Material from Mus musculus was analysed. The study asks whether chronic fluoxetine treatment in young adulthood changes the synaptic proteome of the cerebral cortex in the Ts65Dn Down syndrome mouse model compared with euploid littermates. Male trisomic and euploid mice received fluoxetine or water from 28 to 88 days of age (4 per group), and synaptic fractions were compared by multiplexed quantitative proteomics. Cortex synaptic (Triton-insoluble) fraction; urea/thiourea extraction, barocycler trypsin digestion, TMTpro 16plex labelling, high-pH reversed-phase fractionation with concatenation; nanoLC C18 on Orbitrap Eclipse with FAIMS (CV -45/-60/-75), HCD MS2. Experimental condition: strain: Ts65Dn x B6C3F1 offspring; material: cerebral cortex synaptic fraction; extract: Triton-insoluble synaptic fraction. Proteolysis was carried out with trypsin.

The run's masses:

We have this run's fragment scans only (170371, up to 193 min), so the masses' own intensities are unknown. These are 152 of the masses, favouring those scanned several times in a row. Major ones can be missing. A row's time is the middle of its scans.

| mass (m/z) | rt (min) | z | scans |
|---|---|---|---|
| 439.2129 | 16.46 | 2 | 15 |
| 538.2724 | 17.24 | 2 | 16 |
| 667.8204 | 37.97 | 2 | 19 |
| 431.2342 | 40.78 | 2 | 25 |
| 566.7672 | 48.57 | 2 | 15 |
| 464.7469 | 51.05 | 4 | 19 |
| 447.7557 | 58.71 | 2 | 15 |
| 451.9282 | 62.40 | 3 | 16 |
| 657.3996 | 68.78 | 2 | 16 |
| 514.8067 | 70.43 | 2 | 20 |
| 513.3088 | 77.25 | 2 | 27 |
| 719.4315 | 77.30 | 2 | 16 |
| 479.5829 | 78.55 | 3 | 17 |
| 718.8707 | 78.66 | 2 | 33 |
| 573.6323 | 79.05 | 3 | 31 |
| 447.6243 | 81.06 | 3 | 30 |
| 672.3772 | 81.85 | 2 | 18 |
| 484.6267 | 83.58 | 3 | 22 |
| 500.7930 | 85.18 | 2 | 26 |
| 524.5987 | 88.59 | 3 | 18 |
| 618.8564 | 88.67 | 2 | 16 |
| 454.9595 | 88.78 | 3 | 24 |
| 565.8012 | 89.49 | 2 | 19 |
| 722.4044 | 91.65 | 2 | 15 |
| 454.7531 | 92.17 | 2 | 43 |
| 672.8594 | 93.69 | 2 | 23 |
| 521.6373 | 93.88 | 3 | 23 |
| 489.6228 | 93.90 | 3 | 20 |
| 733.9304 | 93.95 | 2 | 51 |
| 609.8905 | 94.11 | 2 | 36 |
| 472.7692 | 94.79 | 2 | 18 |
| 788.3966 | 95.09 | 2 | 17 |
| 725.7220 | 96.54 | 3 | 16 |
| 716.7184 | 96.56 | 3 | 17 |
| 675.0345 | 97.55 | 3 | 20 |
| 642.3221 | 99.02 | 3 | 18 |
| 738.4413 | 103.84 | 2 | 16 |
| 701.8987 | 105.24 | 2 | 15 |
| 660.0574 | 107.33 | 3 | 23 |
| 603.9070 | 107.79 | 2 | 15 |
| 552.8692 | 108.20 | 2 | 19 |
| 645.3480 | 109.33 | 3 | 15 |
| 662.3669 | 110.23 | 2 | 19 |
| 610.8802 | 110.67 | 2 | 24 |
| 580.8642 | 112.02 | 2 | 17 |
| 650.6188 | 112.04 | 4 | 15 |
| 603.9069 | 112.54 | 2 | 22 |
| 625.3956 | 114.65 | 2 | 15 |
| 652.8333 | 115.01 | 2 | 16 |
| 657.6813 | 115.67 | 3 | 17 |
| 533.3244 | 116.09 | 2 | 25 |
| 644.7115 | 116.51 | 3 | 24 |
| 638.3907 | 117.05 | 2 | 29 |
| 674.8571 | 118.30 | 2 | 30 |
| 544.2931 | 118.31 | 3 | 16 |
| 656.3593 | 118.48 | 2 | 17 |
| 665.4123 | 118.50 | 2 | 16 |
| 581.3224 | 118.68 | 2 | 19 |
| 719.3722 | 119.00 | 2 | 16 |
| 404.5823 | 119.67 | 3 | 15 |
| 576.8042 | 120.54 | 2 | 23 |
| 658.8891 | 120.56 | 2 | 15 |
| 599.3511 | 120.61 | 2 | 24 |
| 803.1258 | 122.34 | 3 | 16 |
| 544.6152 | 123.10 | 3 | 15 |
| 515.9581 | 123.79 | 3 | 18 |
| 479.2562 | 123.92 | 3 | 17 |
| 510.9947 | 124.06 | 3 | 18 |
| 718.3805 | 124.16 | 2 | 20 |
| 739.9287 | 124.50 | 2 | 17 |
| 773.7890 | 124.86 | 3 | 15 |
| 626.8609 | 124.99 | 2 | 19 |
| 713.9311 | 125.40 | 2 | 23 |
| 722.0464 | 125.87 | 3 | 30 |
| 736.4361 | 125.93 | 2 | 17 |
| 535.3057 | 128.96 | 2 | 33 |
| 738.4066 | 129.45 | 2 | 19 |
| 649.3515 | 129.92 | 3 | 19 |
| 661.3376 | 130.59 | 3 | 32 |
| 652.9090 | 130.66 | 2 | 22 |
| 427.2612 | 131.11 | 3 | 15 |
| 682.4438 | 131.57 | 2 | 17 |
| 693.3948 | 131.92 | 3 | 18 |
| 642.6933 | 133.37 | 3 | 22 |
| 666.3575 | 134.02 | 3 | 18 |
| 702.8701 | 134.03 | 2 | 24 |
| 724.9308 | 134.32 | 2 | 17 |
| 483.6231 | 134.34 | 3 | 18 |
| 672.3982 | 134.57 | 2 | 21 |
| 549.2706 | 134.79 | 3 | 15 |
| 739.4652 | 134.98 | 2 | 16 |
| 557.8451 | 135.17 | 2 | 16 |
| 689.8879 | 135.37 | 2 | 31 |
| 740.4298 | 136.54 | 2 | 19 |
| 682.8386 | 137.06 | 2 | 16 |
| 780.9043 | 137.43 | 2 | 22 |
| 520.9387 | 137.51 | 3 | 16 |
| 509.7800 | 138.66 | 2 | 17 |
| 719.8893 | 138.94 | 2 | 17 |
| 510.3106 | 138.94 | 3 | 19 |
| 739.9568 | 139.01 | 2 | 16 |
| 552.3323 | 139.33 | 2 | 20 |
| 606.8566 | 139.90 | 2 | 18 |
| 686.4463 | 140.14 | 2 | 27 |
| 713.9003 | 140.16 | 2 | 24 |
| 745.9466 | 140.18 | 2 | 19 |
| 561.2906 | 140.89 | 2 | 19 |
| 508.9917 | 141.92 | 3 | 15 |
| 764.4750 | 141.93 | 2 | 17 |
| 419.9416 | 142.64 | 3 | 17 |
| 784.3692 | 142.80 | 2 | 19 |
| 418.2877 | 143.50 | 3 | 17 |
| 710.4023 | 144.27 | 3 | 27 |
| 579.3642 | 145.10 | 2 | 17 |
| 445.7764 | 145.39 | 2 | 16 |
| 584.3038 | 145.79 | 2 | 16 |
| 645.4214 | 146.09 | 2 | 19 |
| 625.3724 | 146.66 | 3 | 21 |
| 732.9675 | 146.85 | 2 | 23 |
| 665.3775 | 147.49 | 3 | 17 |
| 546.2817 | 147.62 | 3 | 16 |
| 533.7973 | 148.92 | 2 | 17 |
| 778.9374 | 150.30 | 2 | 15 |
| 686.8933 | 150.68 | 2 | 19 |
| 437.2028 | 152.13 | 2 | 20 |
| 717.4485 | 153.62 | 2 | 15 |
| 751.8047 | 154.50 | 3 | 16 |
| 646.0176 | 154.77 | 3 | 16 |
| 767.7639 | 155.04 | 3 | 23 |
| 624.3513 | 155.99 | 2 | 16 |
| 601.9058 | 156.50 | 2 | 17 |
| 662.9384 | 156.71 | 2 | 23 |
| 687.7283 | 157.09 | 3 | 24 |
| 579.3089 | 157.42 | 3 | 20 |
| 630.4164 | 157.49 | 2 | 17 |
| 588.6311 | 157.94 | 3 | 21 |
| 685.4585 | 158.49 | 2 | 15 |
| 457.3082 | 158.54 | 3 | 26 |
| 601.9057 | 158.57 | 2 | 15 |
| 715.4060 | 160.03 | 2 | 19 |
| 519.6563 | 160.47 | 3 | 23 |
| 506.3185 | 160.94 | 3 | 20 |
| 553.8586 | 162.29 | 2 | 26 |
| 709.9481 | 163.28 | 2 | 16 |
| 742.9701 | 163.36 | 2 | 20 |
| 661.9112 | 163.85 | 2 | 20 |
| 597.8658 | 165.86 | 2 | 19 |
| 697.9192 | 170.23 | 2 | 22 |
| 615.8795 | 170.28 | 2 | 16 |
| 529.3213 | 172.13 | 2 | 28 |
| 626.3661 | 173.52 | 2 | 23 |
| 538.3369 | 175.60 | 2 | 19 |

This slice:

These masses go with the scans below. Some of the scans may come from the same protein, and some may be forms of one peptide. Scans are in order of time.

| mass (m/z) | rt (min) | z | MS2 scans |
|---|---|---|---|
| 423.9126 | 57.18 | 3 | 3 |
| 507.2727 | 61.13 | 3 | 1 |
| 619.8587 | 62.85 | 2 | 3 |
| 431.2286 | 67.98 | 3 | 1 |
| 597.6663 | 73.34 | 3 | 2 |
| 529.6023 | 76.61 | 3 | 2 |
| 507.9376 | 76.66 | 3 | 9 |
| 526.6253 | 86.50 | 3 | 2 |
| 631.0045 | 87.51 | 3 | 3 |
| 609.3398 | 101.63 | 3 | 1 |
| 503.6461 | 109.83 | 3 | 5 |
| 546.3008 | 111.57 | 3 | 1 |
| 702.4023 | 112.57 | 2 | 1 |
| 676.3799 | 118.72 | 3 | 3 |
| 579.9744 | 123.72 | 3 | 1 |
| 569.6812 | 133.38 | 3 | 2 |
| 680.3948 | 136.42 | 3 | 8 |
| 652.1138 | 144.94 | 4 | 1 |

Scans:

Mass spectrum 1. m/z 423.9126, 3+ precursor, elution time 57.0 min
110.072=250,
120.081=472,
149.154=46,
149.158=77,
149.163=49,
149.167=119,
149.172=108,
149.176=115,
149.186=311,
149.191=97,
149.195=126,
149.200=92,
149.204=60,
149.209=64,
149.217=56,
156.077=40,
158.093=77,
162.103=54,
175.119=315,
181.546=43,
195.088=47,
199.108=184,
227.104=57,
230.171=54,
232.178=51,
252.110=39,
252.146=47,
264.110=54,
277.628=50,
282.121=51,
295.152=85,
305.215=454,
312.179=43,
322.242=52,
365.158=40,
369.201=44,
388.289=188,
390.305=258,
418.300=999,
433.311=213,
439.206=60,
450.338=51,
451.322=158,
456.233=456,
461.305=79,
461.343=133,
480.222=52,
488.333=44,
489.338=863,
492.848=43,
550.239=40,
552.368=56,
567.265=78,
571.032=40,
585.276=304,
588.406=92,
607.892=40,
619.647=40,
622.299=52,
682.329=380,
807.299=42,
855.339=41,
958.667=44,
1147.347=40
Peak assignments:
H immonium: 110.072
y1-NH3: 158.093
y1: 175.119
GH internal: 195.088
PE-CO internal: 199.108
PE internal: 227.104
SGH-H2O internal: 264.110
SGH internal: 282.121
y2-NH3: 295.152
tag ion: 305.215
y2: 312.179
y3: 369.201
a1: 390.305
b1: 418.300
y4-NH3: 439.206
y4: 456.233
a2: 461.343
b2: 489.338
y5-H2O: 567.265
y5: 585.276
b3: 588.406
y6: 682.329
Proposed peptide: [+304.2071]-LAVPESGHR, 99%
Protein: Adhesion G protein-coupled receptor A1 (Adgra1, Q8C4G9)

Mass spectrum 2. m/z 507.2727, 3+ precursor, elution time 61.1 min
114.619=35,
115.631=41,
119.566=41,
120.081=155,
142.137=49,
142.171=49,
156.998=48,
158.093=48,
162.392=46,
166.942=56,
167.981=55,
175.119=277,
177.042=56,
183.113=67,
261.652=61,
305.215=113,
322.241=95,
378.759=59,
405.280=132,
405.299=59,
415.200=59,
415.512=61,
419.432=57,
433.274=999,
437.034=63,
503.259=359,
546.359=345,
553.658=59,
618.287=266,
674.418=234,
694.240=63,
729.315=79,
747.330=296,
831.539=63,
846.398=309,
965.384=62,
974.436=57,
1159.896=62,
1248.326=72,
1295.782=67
Peak assignments:
y1-NH3: 158.093
y1: 175.119
tag ion: 305.215
a1: 405.280
y3-NH3: 415.200
b1: 433.274
y4: 503.259
b2: 546.359
y5: 618.287
b3: 674.418
y6-H2O: 729.315
y6: 747.330
y7: 846.398
Proposed peptide: [+304.2071]-QLQVEDAQER, 99%
Protein: SH3 and multiple ankyrin repeat domains protein 3 (Shank3, Q4ACU6)

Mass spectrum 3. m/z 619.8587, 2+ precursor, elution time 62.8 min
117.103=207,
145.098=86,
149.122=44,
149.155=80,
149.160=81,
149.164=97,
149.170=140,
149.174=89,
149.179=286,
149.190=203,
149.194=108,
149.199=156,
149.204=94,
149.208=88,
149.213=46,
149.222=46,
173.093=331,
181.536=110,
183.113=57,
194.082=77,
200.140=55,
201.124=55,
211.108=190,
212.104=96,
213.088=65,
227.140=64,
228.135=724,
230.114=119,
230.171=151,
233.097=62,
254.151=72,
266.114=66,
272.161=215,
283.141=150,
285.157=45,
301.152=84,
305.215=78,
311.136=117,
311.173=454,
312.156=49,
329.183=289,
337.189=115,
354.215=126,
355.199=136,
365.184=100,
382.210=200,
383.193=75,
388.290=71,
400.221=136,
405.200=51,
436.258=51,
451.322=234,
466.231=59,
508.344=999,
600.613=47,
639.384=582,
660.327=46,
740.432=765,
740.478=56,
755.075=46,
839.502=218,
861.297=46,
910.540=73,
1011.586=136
Peak assignments:
TA-CO internal: 145.098
TA internal: 173.093
VT-H2O internal: 183.113
a2: 200.140
VT internal: 201.124
b2-NH3: 211.108
QT-H2O internal: 212.104
b2: 228.135
QT internal: 230.114
TM internal: 233.097
TAV-H2O internal: 254.151
TAV internal: 272.161
QTA-H2O internal: 283.141
QTA internal: 301.152
tag ion: 305.215
b3-H2O: 311.173
b3-NH3: 312.156
b3: 329.183
b4-H2O: 382.210
b4-NH3: 383.193
b4: 400.221
y1: 451.322
y2: 508.344
y3: 639.384
y4: 740.432
y5: 839.502
y6: 910.540
y7: 1011.586
Proposed peptide: VQTAVTMGK[+304.2071], 99%
Protein: Charged multivesicular body protein 1B2 (Chmp1b2, Q9CQD4) (or a close relative)

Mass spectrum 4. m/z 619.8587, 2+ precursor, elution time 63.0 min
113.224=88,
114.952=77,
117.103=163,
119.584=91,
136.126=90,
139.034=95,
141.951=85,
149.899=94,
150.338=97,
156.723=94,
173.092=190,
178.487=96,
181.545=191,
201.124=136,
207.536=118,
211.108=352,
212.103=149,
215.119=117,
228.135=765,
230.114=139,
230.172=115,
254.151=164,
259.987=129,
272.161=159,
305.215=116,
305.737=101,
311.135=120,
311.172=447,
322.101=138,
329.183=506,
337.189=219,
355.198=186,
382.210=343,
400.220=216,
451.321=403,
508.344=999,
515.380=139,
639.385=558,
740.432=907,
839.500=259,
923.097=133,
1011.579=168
The same precursor as scan 3 and at about the same time. Recurring here: scan 3's b3, b4, y1, y2, y3, y4, y5 and y7.
Peak assignments:
TA internal: 173.092
VT internal: 201.124
b2-NH3: 211.108
QT-H2O internal: 212.103
b2: 228.135
QT internal: 230.114
TAV-H2O internal: 254.151
TAV internal: 272.161
tag ion: 305.215
b3-H2O: 311.172
b3: 329.183
b4-H2O: 382.210
b4: 400.220
y1: 451.321
y2: 508.344
y3: 639.385
y4: 740.432
y5: 839.500
y7: 1011.579
Proposed peptide: VQTAVTMGK[+304.2071], 99%
Protein: Charged multivesicular body protein 1B2 (Chmp1b2, Q9CQD4) (or a close relative)

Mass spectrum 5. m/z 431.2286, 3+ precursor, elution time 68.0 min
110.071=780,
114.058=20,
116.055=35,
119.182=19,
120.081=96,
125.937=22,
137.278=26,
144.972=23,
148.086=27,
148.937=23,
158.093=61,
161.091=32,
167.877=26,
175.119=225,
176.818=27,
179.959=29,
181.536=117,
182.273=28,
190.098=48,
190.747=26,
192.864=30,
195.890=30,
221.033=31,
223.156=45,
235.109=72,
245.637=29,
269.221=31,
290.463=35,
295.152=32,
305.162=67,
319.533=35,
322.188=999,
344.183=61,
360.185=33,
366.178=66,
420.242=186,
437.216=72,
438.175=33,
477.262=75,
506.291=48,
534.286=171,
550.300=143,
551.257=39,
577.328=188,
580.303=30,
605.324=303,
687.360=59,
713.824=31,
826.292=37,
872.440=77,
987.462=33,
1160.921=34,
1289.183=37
Peak assignments:
H immonium: 110.071
F immonium: 120.081
y1-NH3: 158.093
y1: 175.119
y2-NH3: 305.162
y2: 322.188
y5 2+: 344.183
HLD internal: 366.178
b1: 420.242
y3: 437.216
b2: 477.262
a3: 506.291
b3: 534.286
y4: 550.300
a4: 577.328
b4: 605.324
y5: 687.360
y8: 872.440
Proposed peptide: [+304.2071]-N[+0.9840]GGAHLDFR, 99%
Protein: SH3 and multiple ankyrin repeat domains protein 3 (Shank3, Q4ACU6)

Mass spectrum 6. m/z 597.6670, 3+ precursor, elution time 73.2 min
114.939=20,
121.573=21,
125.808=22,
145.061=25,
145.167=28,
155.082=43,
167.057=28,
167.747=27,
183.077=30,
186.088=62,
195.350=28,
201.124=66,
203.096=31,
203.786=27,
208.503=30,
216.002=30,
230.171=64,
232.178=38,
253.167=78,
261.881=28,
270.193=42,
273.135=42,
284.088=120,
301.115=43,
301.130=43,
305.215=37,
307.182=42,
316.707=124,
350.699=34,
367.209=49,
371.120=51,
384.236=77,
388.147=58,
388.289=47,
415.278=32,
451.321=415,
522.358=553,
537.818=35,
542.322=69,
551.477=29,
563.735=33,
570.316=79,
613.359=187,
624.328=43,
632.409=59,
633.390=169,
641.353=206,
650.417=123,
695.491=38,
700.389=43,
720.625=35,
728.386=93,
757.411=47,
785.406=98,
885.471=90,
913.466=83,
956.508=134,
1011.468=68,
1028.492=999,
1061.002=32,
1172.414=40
Peak assignments:
SG internal: 145.061
GQ internal: 186.088
b2-NH3: 253.167
b2: 270.193
NW-CO internal: 273.135
GQD internal: 301.115
NW internal: 301.130
tag ion: 305.215
b3-NH3: 367.209
b3: 384.236
SGQD internal: 388.147
y1: 451.321
y2: 522.358
a4: 542.322
b4: 570.316
a5: 613.359
b5-NH3: 624.328
y3-H2O: 632.409
y3-NH3: 633.390
b5: 641.353
y3: 650.417
a6: 700.389
b6: 728.386
a7: 757.411
b7: 785.406
a8: 885.471
b8: 913.466
b9-NH3: 1011.468
b9: 1028.492
Proposed peptide: LRNWASGQDLQAK[+304.2071], 99%
Protein: NADH dehydrogenase [ubiquinone] 1 alpha subcomplex subunit 7 (Ndufa7, Q9Z1P6)

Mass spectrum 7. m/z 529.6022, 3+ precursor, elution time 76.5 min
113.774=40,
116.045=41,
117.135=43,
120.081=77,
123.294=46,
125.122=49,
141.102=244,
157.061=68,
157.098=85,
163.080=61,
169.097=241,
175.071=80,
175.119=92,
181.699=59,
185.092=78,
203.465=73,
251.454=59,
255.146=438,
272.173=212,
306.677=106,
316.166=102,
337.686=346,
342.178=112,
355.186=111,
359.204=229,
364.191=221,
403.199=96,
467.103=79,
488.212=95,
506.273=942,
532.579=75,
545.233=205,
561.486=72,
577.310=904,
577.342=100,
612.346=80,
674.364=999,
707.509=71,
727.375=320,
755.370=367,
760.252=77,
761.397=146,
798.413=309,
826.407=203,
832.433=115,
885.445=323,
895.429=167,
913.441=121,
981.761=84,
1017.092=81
Peak assignments:
F immonium: 120.081
PA-CO internal: 141.102
SP-CO internal: 157.098
PA internal: 169.097
a2: 175.071
y1: 175.119
SP internal: 185.092
y2-NH3: 255.146
y2: 272.173
PAF internal: 316.166
y6 2+: 337.686
y3-NH3: 342.178
y3: 359.204
SPAF internal: 403.199
b4: 488.212
y4: 506.273
b5: 545.233
y5: 577.310
y6: 674.364
a7: 727.375
b7: 755.370
y7: 761.397
a8: 798.413
b8: 826.407
y8: 832.433
a9: 885.445
b9-H2O: 895.429
b9: 913.441
Proposed peptide: DSERGPLASPAFSPR, 99%
Protein: SH3 and multiple ankyrin repeat domains protein 3 (Shank3, Q4ACU6)

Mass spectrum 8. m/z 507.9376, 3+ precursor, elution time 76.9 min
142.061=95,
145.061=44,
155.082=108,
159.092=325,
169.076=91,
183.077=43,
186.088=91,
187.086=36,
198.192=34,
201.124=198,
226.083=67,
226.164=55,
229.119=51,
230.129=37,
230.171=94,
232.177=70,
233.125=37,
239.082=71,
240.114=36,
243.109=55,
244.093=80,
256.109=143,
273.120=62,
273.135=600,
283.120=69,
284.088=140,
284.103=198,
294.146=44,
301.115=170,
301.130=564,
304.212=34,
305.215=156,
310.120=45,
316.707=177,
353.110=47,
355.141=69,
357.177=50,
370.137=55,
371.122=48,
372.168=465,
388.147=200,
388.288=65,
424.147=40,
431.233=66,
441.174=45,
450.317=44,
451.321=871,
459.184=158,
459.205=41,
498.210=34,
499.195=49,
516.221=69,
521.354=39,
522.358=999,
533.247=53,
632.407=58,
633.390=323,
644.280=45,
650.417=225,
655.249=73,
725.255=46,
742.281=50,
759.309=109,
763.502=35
Compared with scan 6, this peptide measures about 269.19 Da lighter. Recurring here: that scan's y1, y2 and y3. Moved by the same mass: that scan's b4 to 301.130 (b2 here), b5 to 372.168 (b3 here), b6 to 459.205 (b4 here), b7 to 516.221 (b5 here), b8 to 644.280 (b6 here).
Peak assignments:
SG internal: 145.061
W immonium: 159.092
GQ internal: 186.088
DL-CO internal: 201.124
y1 2+: 226.164
DL internal: 229.119
QD internal: 244.093
SGQ internal: 273.120
a2: 273.135
b2-H2O: 283.120
b2-NH3: 284.103
GQD internal: 301.115
b2: 301.130
tag ion: 305.215
b3-NH3: 355.141
QDL internal: 357.177
b3: 372.168
SGQD internal: 388.147
y1: 451.321
b4: 459.205
b5-H2O: 498.210
b5-NH3: 499.195
b5: 516.221
y2: 522.358
y3-H2O: 632.407
y3-NH3: 633.390
b6: 644.280
y3: 650.417
b7-NH3: 742.281
b7: 759.309
y4: 763.502
Proposed peptide: NWASGQDLQAK[+304.2071], 99%
Protein: NADH dehydrogenase [ubiquinone] 1 alpha subcomplex subunit 7 (Ndufa7, Q9Z1P6)

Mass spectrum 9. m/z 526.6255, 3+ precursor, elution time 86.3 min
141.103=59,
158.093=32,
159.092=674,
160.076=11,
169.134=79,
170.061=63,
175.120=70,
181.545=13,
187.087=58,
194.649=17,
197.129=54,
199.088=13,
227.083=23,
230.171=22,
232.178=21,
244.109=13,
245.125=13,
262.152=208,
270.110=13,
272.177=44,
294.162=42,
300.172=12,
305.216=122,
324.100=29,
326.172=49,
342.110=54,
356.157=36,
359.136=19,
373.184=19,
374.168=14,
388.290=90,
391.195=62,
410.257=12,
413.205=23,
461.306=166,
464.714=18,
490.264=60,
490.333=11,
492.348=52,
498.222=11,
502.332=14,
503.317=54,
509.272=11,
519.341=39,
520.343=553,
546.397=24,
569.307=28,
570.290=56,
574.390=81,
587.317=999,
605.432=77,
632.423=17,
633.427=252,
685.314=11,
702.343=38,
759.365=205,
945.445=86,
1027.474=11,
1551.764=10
Peak assignments:
y1-NH3: 158.093
W immonium: 159.092
PV-CO internal: 169.134
y1: 175.120
PV internal: 197.129
WG internal: 244.109
y2-NH3: 245.125
y2: 262.152
GDP internal: 270.110
LW-CO internal: 272.177
y5 2+: 294.162
LW internal: 300.172
tag ion: 305.216
PVE internal: 326.172
WGD internal: 359.136
y3-H2O: 373.184
y3-NH3: 374.168
y3: 391.195
b4 2+: 410.257
PVES internal: 413.205
y8-NH3 2+: 464.714
y4: 490.264
a2: 492.348
b2-H2O: 502.332
b2-NH3: 503.317
b2: 520.343
K[+304.2071]L internal: 546.397
y5-H2O: 569.307
y5-NH3: 570.290
y5: 587.317
a3: 605.432
b3: 633.427
y6-NH3: 685.314
y6: 702.343
y7: 759.365
y8: 945.445
Proposed peptide: SK[+304.2071]LWGDPVESR, 99%
Protein: SH3 and multiple ankyrin repeat domains protein 3 (Shank3, Q4ACU6)

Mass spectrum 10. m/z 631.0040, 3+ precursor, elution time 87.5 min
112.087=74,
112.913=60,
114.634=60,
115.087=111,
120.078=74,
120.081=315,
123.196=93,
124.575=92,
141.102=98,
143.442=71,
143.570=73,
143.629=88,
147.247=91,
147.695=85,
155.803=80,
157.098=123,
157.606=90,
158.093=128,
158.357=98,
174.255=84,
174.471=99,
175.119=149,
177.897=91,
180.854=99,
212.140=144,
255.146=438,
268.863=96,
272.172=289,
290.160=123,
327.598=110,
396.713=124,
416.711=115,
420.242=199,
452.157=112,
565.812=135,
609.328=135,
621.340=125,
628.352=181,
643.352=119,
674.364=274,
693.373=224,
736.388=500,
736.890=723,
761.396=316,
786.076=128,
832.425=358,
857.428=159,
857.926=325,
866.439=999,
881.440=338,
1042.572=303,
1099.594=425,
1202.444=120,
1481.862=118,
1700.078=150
Against scan 7, the neutral mass is about 304.21 Da heavier. Shared peaks include that scan's y1, y2, y6 and y7.
Peak assignments:
R-NH3 immonium: 112.087
F immonium: 120.081
y1-NH3: 158.093
y1: 175.119
y2-NH3: 255.146
y2: 272.172
b4 2+: 396.713
b1: 420.242
b8 2+: 565.812
b9 2+: 609.328
y12 2+: 628.352
y6: 674.364
b11 2+: 693.373
y14 2+: 736.388
y14 2+ iso1: 736.890
y7: 761.396
y10: 1042.572
y11: 1099.594
Proposed peptide: [+304.2071]-DSERGPLASPAFSPR, 99%
Protein: SH3 and multiple ankyrin repeat domains protein 3 (Shank3, Q4ACU6)

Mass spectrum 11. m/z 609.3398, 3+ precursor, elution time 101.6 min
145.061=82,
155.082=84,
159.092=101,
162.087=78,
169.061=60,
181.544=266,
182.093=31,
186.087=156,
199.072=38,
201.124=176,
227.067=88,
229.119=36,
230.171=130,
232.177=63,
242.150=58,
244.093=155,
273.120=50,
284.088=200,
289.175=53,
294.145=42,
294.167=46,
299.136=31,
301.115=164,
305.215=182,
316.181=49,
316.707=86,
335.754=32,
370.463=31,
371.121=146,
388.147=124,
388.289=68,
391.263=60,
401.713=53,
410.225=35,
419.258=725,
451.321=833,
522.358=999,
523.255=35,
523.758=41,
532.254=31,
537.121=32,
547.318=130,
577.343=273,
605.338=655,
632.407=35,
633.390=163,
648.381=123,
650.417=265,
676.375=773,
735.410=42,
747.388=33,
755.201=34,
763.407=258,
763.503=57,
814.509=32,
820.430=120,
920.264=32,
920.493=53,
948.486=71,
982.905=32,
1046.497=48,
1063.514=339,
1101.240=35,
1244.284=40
Relative to scan 8, the neutral mass is about 304.21 Da heavier. Shared peaks include scan 8's y1, y2, y3 and y4. Moved by the same mass: that scan's b2 to 605.338, b3 to 676.375, b4 to 763.407, b5 to 820.430, b6 to 948.486.
Peak assignments:
SG internal: 145.061
W immonium: 159.092
GQ internal: 186.087
DL-CO internal: 201.124
DL internal: 229.119
LQ internal: 242.150
QD internal: 244.093
SGQ internal: 273.120
GQD internal: 301.115
tag ion: 305.215
SGQD internal: 388.147
a1: 391.263
b1: 419.258
y1: 451.321
y2: 522.358
a2: 577.343
b2: 605.338
y3-H2O: 632.407
y3-NH3: 633.390
a3: 648.381
y3: 650.417
b3: 676.375
a4: 735.410
b4: 763.407
y4: 763.503
b5: 820.430
a6: 920.493
b6: 948.486
b7-NH3: 1046.497
b7: 1063.514
Proposed peptide: [+304.2071]-NWASGQDLQAK[+304.2071], 99%
Protein: NADH dehydrogenase [ubiquinone] 1 alpha subcomplex subunit 7 (Ndufa7, Q9Z1P6)

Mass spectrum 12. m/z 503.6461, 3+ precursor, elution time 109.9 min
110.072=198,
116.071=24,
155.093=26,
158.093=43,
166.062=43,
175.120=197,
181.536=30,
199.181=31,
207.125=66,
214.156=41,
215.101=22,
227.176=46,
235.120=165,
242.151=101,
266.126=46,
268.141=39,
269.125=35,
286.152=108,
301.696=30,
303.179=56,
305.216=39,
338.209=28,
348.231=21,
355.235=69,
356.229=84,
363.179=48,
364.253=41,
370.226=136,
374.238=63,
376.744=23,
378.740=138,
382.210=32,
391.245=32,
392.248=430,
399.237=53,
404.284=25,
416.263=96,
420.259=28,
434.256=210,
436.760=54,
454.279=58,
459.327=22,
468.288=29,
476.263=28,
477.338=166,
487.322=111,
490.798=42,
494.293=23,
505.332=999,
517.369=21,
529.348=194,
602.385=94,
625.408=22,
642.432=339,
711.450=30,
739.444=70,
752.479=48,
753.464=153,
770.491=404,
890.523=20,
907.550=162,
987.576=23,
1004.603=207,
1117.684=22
Peak assignments:
H immonium: 110.072
y1-NH3: 158.093
y1: 175.120
LL-CO internal: 199.181
PH-CO internal: 207.125
QL-CO internal: 214.156
LL internal: 227.176
PH internal: 235.120
QL internal: 242.151
HQ internal: 266.126
y2-NH3: 286.152
y2: 303.179
tag ion: 305.216
QLL internal: 355.235
PHQ internal: 363.179
a1: 364.253
b4 2+: 370.226
b1: 392.248
y3-NH3: 399.237
y3: 416.263
b5 2+: 434.256
y7 2+: 454.279
LPHQ internal: 476.263
a2: 477.338
b2-H2O: 487.322
b6 2+: 490.798
y8-NH3 2+: 494.293
b2: 505.332
y4: 529.348
b3: 602.385
y5-NH3: 625.408
y5: 642.432
a4: 711.450
b4: 739.444
y6-NH3: 753.464
y6: 770.491
y7-NH3: 890.523
y7: 907.550
y8-NH3: 987.576
y8: 1004.603
y9: 1117.684
Proposed peptide: [+304.2071]-SLPHQLLLQR, 99%
Protein: SH3 and multiple ankyrin repeat domains protein 3 (Shank3, Q4ACU6)

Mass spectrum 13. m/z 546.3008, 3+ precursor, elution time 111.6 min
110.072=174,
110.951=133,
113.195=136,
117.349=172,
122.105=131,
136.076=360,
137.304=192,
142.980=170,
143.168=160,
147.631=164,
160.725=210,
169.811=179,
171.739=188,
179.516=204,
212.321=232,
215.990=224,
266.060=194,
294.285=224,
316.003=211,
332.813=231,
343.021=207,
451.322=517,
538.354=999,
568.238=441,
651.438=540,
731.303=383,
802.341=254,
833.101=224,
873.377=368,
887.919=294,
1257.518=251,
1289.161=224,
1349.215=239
Peak assignments:
H immonium: 110.072
Y immonium: 136.076
y1: 451.322
y2: 538.354
b5: 568.238
y3: 651.438
b6: 731.303
b7: 802.341
b8: 873.377
Proposed peptide: HTAEEYAALLSK[+304.2071], 99%
Protein: NmrA-like family domain-containing protein 1 (Nmral1, Q8K2T1)

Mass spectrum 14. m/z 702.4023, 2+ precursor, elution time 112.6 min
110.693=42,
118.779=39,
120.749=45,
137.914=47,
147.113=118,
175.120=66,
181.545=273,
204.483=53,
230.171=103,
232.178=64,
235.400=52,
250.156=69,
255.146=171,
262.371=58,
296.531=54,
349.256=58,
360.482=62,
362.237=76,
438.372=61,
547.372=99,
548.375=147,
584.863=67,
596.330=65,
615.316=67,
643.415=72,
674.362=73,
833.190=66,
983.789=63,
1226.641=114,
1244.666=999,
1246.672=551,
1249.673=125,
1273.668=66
Compared with scan 7, this peptide measures about 182.99 Da lighter. Shared peaks include that scan's y1 and y6. Shifted by that mass: that scan's b5 to 362.237 (b1 here), b8 to 643.415 (b4 here).
Peak assignments:
y1: 175.120
y2-NH3: 255.146
b1: 362.237
b4: 643.415
y6: 674.362
Proposed peptide: [+304.2071]-GPLASPAFSPR, 90%
Protein: SH3 and multiple ankyrin repeat domains protein 3 (Shank3, Q4ACU6)

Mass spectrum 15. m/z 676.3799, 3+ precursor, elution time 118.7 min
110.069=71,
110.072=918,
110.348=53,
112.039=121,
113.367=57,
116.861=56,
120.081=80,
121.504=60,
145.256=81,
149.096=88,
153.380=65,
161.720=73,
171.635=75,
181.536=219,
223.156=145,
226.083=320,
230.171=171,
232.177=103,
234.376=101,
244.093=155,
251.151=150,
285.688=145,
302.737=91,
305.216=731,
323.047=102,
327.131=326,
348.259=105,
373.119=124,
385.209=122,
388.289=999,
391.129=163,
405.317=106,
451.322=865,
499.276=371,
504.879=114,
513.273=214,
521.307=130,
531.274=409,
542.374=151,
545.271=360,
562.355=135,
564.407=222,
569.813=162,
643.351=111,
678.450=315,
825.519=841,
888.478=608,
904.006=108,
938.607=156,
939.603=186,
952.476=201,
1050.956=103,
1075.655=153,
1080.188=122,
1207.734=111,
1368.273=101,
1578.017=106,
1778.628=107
Peak assignments:
H immonium: 110.072
F immonium: 120.081
b2-H2O: 226.083
b2: 244.093
tag ion: 305.216
b3-CH4SO: 327.131
b3-H2O: 373.119
b3: 391.129
y1: 451.322
b6 2+: 545.271
y2: 564.407
y3: 678.450
y4: 825.519
b5-CH4SO: 888.478
y5: 938.607
b5: 952.476
y6: 1075.655
Proposed peptide: [+42.0106]-SNM[+15.9949]EK[+304.2071]HLFNLK[+304.2071], 99%
Protein: Charged multivesicular body protein 1B2 (Chmp1b2, Q9CQD4) (or a close relative)

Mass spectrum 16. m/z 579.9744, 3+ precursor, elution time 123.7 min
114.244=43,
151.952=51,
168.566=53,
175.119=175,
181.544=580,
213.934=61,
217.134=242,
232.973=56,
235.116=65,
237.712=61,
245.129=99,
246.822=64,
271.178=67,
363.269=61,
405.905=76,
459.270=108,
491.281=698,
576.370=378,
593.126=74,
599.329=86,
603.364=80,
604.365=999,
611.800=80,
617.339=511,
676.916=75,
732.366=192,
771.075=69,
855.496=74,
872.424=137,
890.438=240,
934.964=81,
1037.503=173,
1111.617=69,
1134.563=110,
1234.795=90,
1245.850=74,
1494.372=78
Peak assignments:
y1: 175.119
PF-CO internal: 217.134
PF internal: 245.129
y2-NH3: 271.178
y4: 459.270
b2: 491.281
a3: 576.370
y6-H2O: 599.329
b3: 604.365
y6: 617.339
y7: 732.366
y9-H2O: 872.424
y9: 890.438
y10: 1037.503
y11: 1134.563
Proposed peptide: [+304.2071]-EGLPFGTDGTGNIR, 99%
Protein: Adhesion G protein-coupled receptor A1 (Adgra1, Q8C4G9)

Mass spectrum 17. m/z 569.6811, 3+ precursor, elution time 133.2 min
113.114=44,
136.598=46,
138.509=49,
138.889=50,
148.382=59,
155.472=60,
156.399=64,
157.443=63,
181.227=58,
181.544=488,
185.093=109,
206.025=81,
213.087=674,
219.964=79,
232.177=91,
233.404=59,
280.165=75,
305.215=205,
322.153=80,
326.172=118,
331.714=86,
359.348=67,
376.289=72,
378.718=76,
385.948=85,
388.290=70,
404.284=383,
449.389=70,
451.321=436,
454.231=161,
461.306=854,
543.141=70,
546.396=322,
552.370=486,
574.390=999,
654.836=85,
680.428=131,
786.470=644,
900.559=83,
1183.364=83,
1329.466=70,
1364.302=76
Peak assignments:
PD-CO internal: 185.093
PD internal: 213.087
tag ion: 305.215
IPD internal: 326.172
y3-H2O 2+: 331.714
a1: 376.289
b1: 404.284
y1: 451.321
PDLQ internal: 454.231
b2: 461.306
a3: 546.396
y2: 552.370
b3: 574.390
y3: 680.428
b5: 786.470
Proposed peptide: [+304.2071]-VGIPDLQQTK[+304.2071], 99%
Protein: SH3 and multiple ankyrin repeat domains protein 3 (Shank3, Q4ACU6)

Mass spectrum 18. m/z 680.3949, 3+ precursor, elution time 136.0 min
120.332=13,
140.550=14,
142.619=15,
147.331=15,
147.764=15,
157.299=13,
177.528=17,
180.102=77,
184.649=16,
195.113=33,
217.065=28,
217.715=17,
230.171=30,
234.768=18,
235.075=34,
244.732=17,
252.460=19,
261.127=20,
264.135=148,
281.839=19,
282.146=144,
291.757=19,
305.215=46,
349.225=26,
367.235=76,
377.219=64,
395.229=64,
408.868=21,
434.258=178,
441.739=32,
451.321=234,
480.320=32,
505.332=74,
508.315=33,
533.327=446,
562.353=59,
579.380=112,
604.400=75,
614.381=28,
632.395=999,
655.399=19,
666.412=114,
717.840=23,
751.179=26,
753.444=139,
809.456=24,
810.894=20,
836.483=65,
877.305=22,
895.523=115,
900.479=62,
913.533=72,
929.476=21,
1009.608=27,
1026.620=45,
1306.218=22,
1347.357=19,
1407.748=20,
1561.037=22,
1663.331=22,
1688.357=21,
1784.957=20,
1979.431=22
Peak assignments:
PP internal: 195.113
M[+15.9949]S-H2O internal: 217.065
M[+15.9949]S internal: 235.075
IM[+15.9949] internal: 261.127
PPS-H2O internal: 264.135
PPS internal: 282.146
tag ion: 305.215
PPSI internal: 395.229
b1: 434.258
y5-H2O 2+: 441.739
y1: 451.321
a2: 505.332
PPSII internal: 508.315
b2: 533.327
y2-NH3: 562.353
y2: 579.380
a3: 604.400
b3-H2O: 614.381
b3: 632.395
y3: 666.412
y4: 753.444
y5-CH4SO: 836.483
b6-H2O: 895.523
y5: 900.479
b6: 913.533
b7: 1026.620
Proposed peptide: [+304.2071]-EVVPPSIIM[+15.9949]SSQK[+304.2071], 99%
Protein: NADH dehydrogenase [ubiquinone] 1 alpha subcomplex subunit 7 (Ndufa7, Q9Z1P6)

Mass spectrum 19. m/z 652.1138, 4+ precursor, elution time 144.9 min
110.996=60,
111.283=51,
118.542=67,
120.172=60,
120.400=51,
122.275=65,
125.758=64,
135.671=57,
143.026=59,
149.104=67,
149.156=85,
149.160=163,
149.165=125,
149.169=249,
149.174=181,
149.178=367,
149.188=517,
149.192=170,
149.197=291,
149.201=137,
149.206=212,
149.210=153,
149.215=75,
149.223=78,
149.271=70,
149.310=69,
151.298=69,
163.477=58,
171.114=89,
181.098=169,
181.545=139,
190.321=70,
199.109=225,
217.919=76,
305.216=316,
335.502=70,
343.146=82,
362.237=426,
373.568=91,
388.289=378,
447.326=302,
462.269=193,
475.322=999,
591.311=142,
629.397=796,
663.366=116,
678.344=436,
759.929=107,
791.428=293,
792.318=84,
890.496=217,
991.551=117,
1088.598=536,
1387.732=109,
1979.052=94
Peak assignments:
PT-CO internal: 171.114
PT-H2O internal: 181.098
PT internal: 199.109
tag ion: 305.216
b1: 362.237
a2: 447.326
y4: 462.269
b2: 475.322
y5: 591.311
b4: 629.397
DDK[+304.2071] internal: 663.366
y6: 678.344
y7: 791.428
y8: 890.496
y9: 991.551
y10: 1088.598
Proposed peptide: [+304.2071]-GLPGPEDDK[+304.2071]PTVISELSSR, 99%
Protein: SH3 and multiple ankyrin repeat domains protein 3 (Shank3, Q4ACU6)

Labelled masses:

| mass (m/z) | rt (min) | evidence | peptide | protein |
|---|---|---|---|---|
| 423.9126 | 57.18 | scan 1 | [+304.2071]-LAVPESGHR | Adgra1 |
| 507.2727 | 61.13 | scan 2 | [+304.2071]-QLQVEDAQER | Shank3 |
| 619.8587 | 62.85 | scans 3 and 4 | VQTAVTMGK[+304.2071] | Chmp1b2 (or a close relative) |
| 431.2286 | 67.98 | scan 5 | [+304.2071]-N[+0.9840]GGAHLDFR | Shank3 |
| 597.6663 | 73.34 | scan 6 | LRNWASGQDLQAK[+304.2071] | Ndufa7 |
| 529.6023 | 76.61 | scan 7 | DSERGPLASPAFSPR | Shank3 |
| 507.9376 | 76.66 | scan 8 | NWASGQDLQAK[+304.2071] | Ndufa7 |
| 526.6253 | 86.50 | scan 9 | SK[+304.2071]LWGDPVESR | Shank3 |
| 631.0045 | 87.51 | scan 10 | [+304.2071]-DSERGPLASPAFSPR | Shank3 |
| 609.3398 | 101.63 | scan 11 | [+304.2071]-NWASGQDLQAK[+304.2071] | Ndufa7 |
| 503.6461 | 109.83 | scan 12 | [+304.2071]-SLPHQLLLQR | Shank3 |
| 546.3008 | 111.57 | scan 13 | HTAEEYAALLSK[+304.2071] | Nmral1 |
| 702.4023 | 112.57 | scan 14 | [+304.2071]-GPLASPAFSPR | Shank3 |
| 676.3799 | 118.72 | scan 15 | [+42.0106]-SNM[+15.9949]EK[+304.2071]HLFNLK[+304.2071] | Chmp1b2 (or a close relative) |
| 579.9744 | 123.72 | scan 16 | [+304.2071]-EGLPFGTDGTGNIR | Adgra1 |
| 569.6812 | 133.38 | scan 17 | [+304.2071]-VGIPDLQQTK[+304.2071] | Shank3 |
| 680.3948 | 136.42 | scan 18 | [+304.2071]-EVVPPSIIM[+15.9949]SSQK[+304.2071] | Ndufa7 |
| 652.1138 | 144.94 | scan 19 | [+304.2071]-GLPGPEDDK[+304.2071]PTVISELSSR | Shank3 |

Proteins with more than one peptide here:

- Scans 1 and 16: 2 peptides of Adhesion G protein-coupled receptor A1 (Adgra1, Q8C4G9). These scans cover residues 224-232 and 555-568 of its 578 residues.
- Scans 2, 5, 7, 9, 10, 12, 14, 17 and 19: 8 peptides of SH3 and multiple ankyrin repeat domains protein 3 (Shank3, Q4ACU6). These scans cover residues 13-22, 171-179, 394-403, 956-965, 1151-1165 and 1471-1500 of its 1730 residues.
- Scans 3, 4 and 15: 2 peptides of Charged multivesicular body protein 1B2 (Chmp1b2, Q9CQD4). These scans cover residues 2-12 and 79-87 of its 199 residues. Each could also come from a close relative.
- Scans 6, 8, 11 and 18: 3 peptides of NADH dehydrogenase [ubiquinone] 1 alpha subcomplex subunit 7 (Ndufa7, Q9Z1P6). These scans cover residues 11-23 and 62-74 of its 113 residues.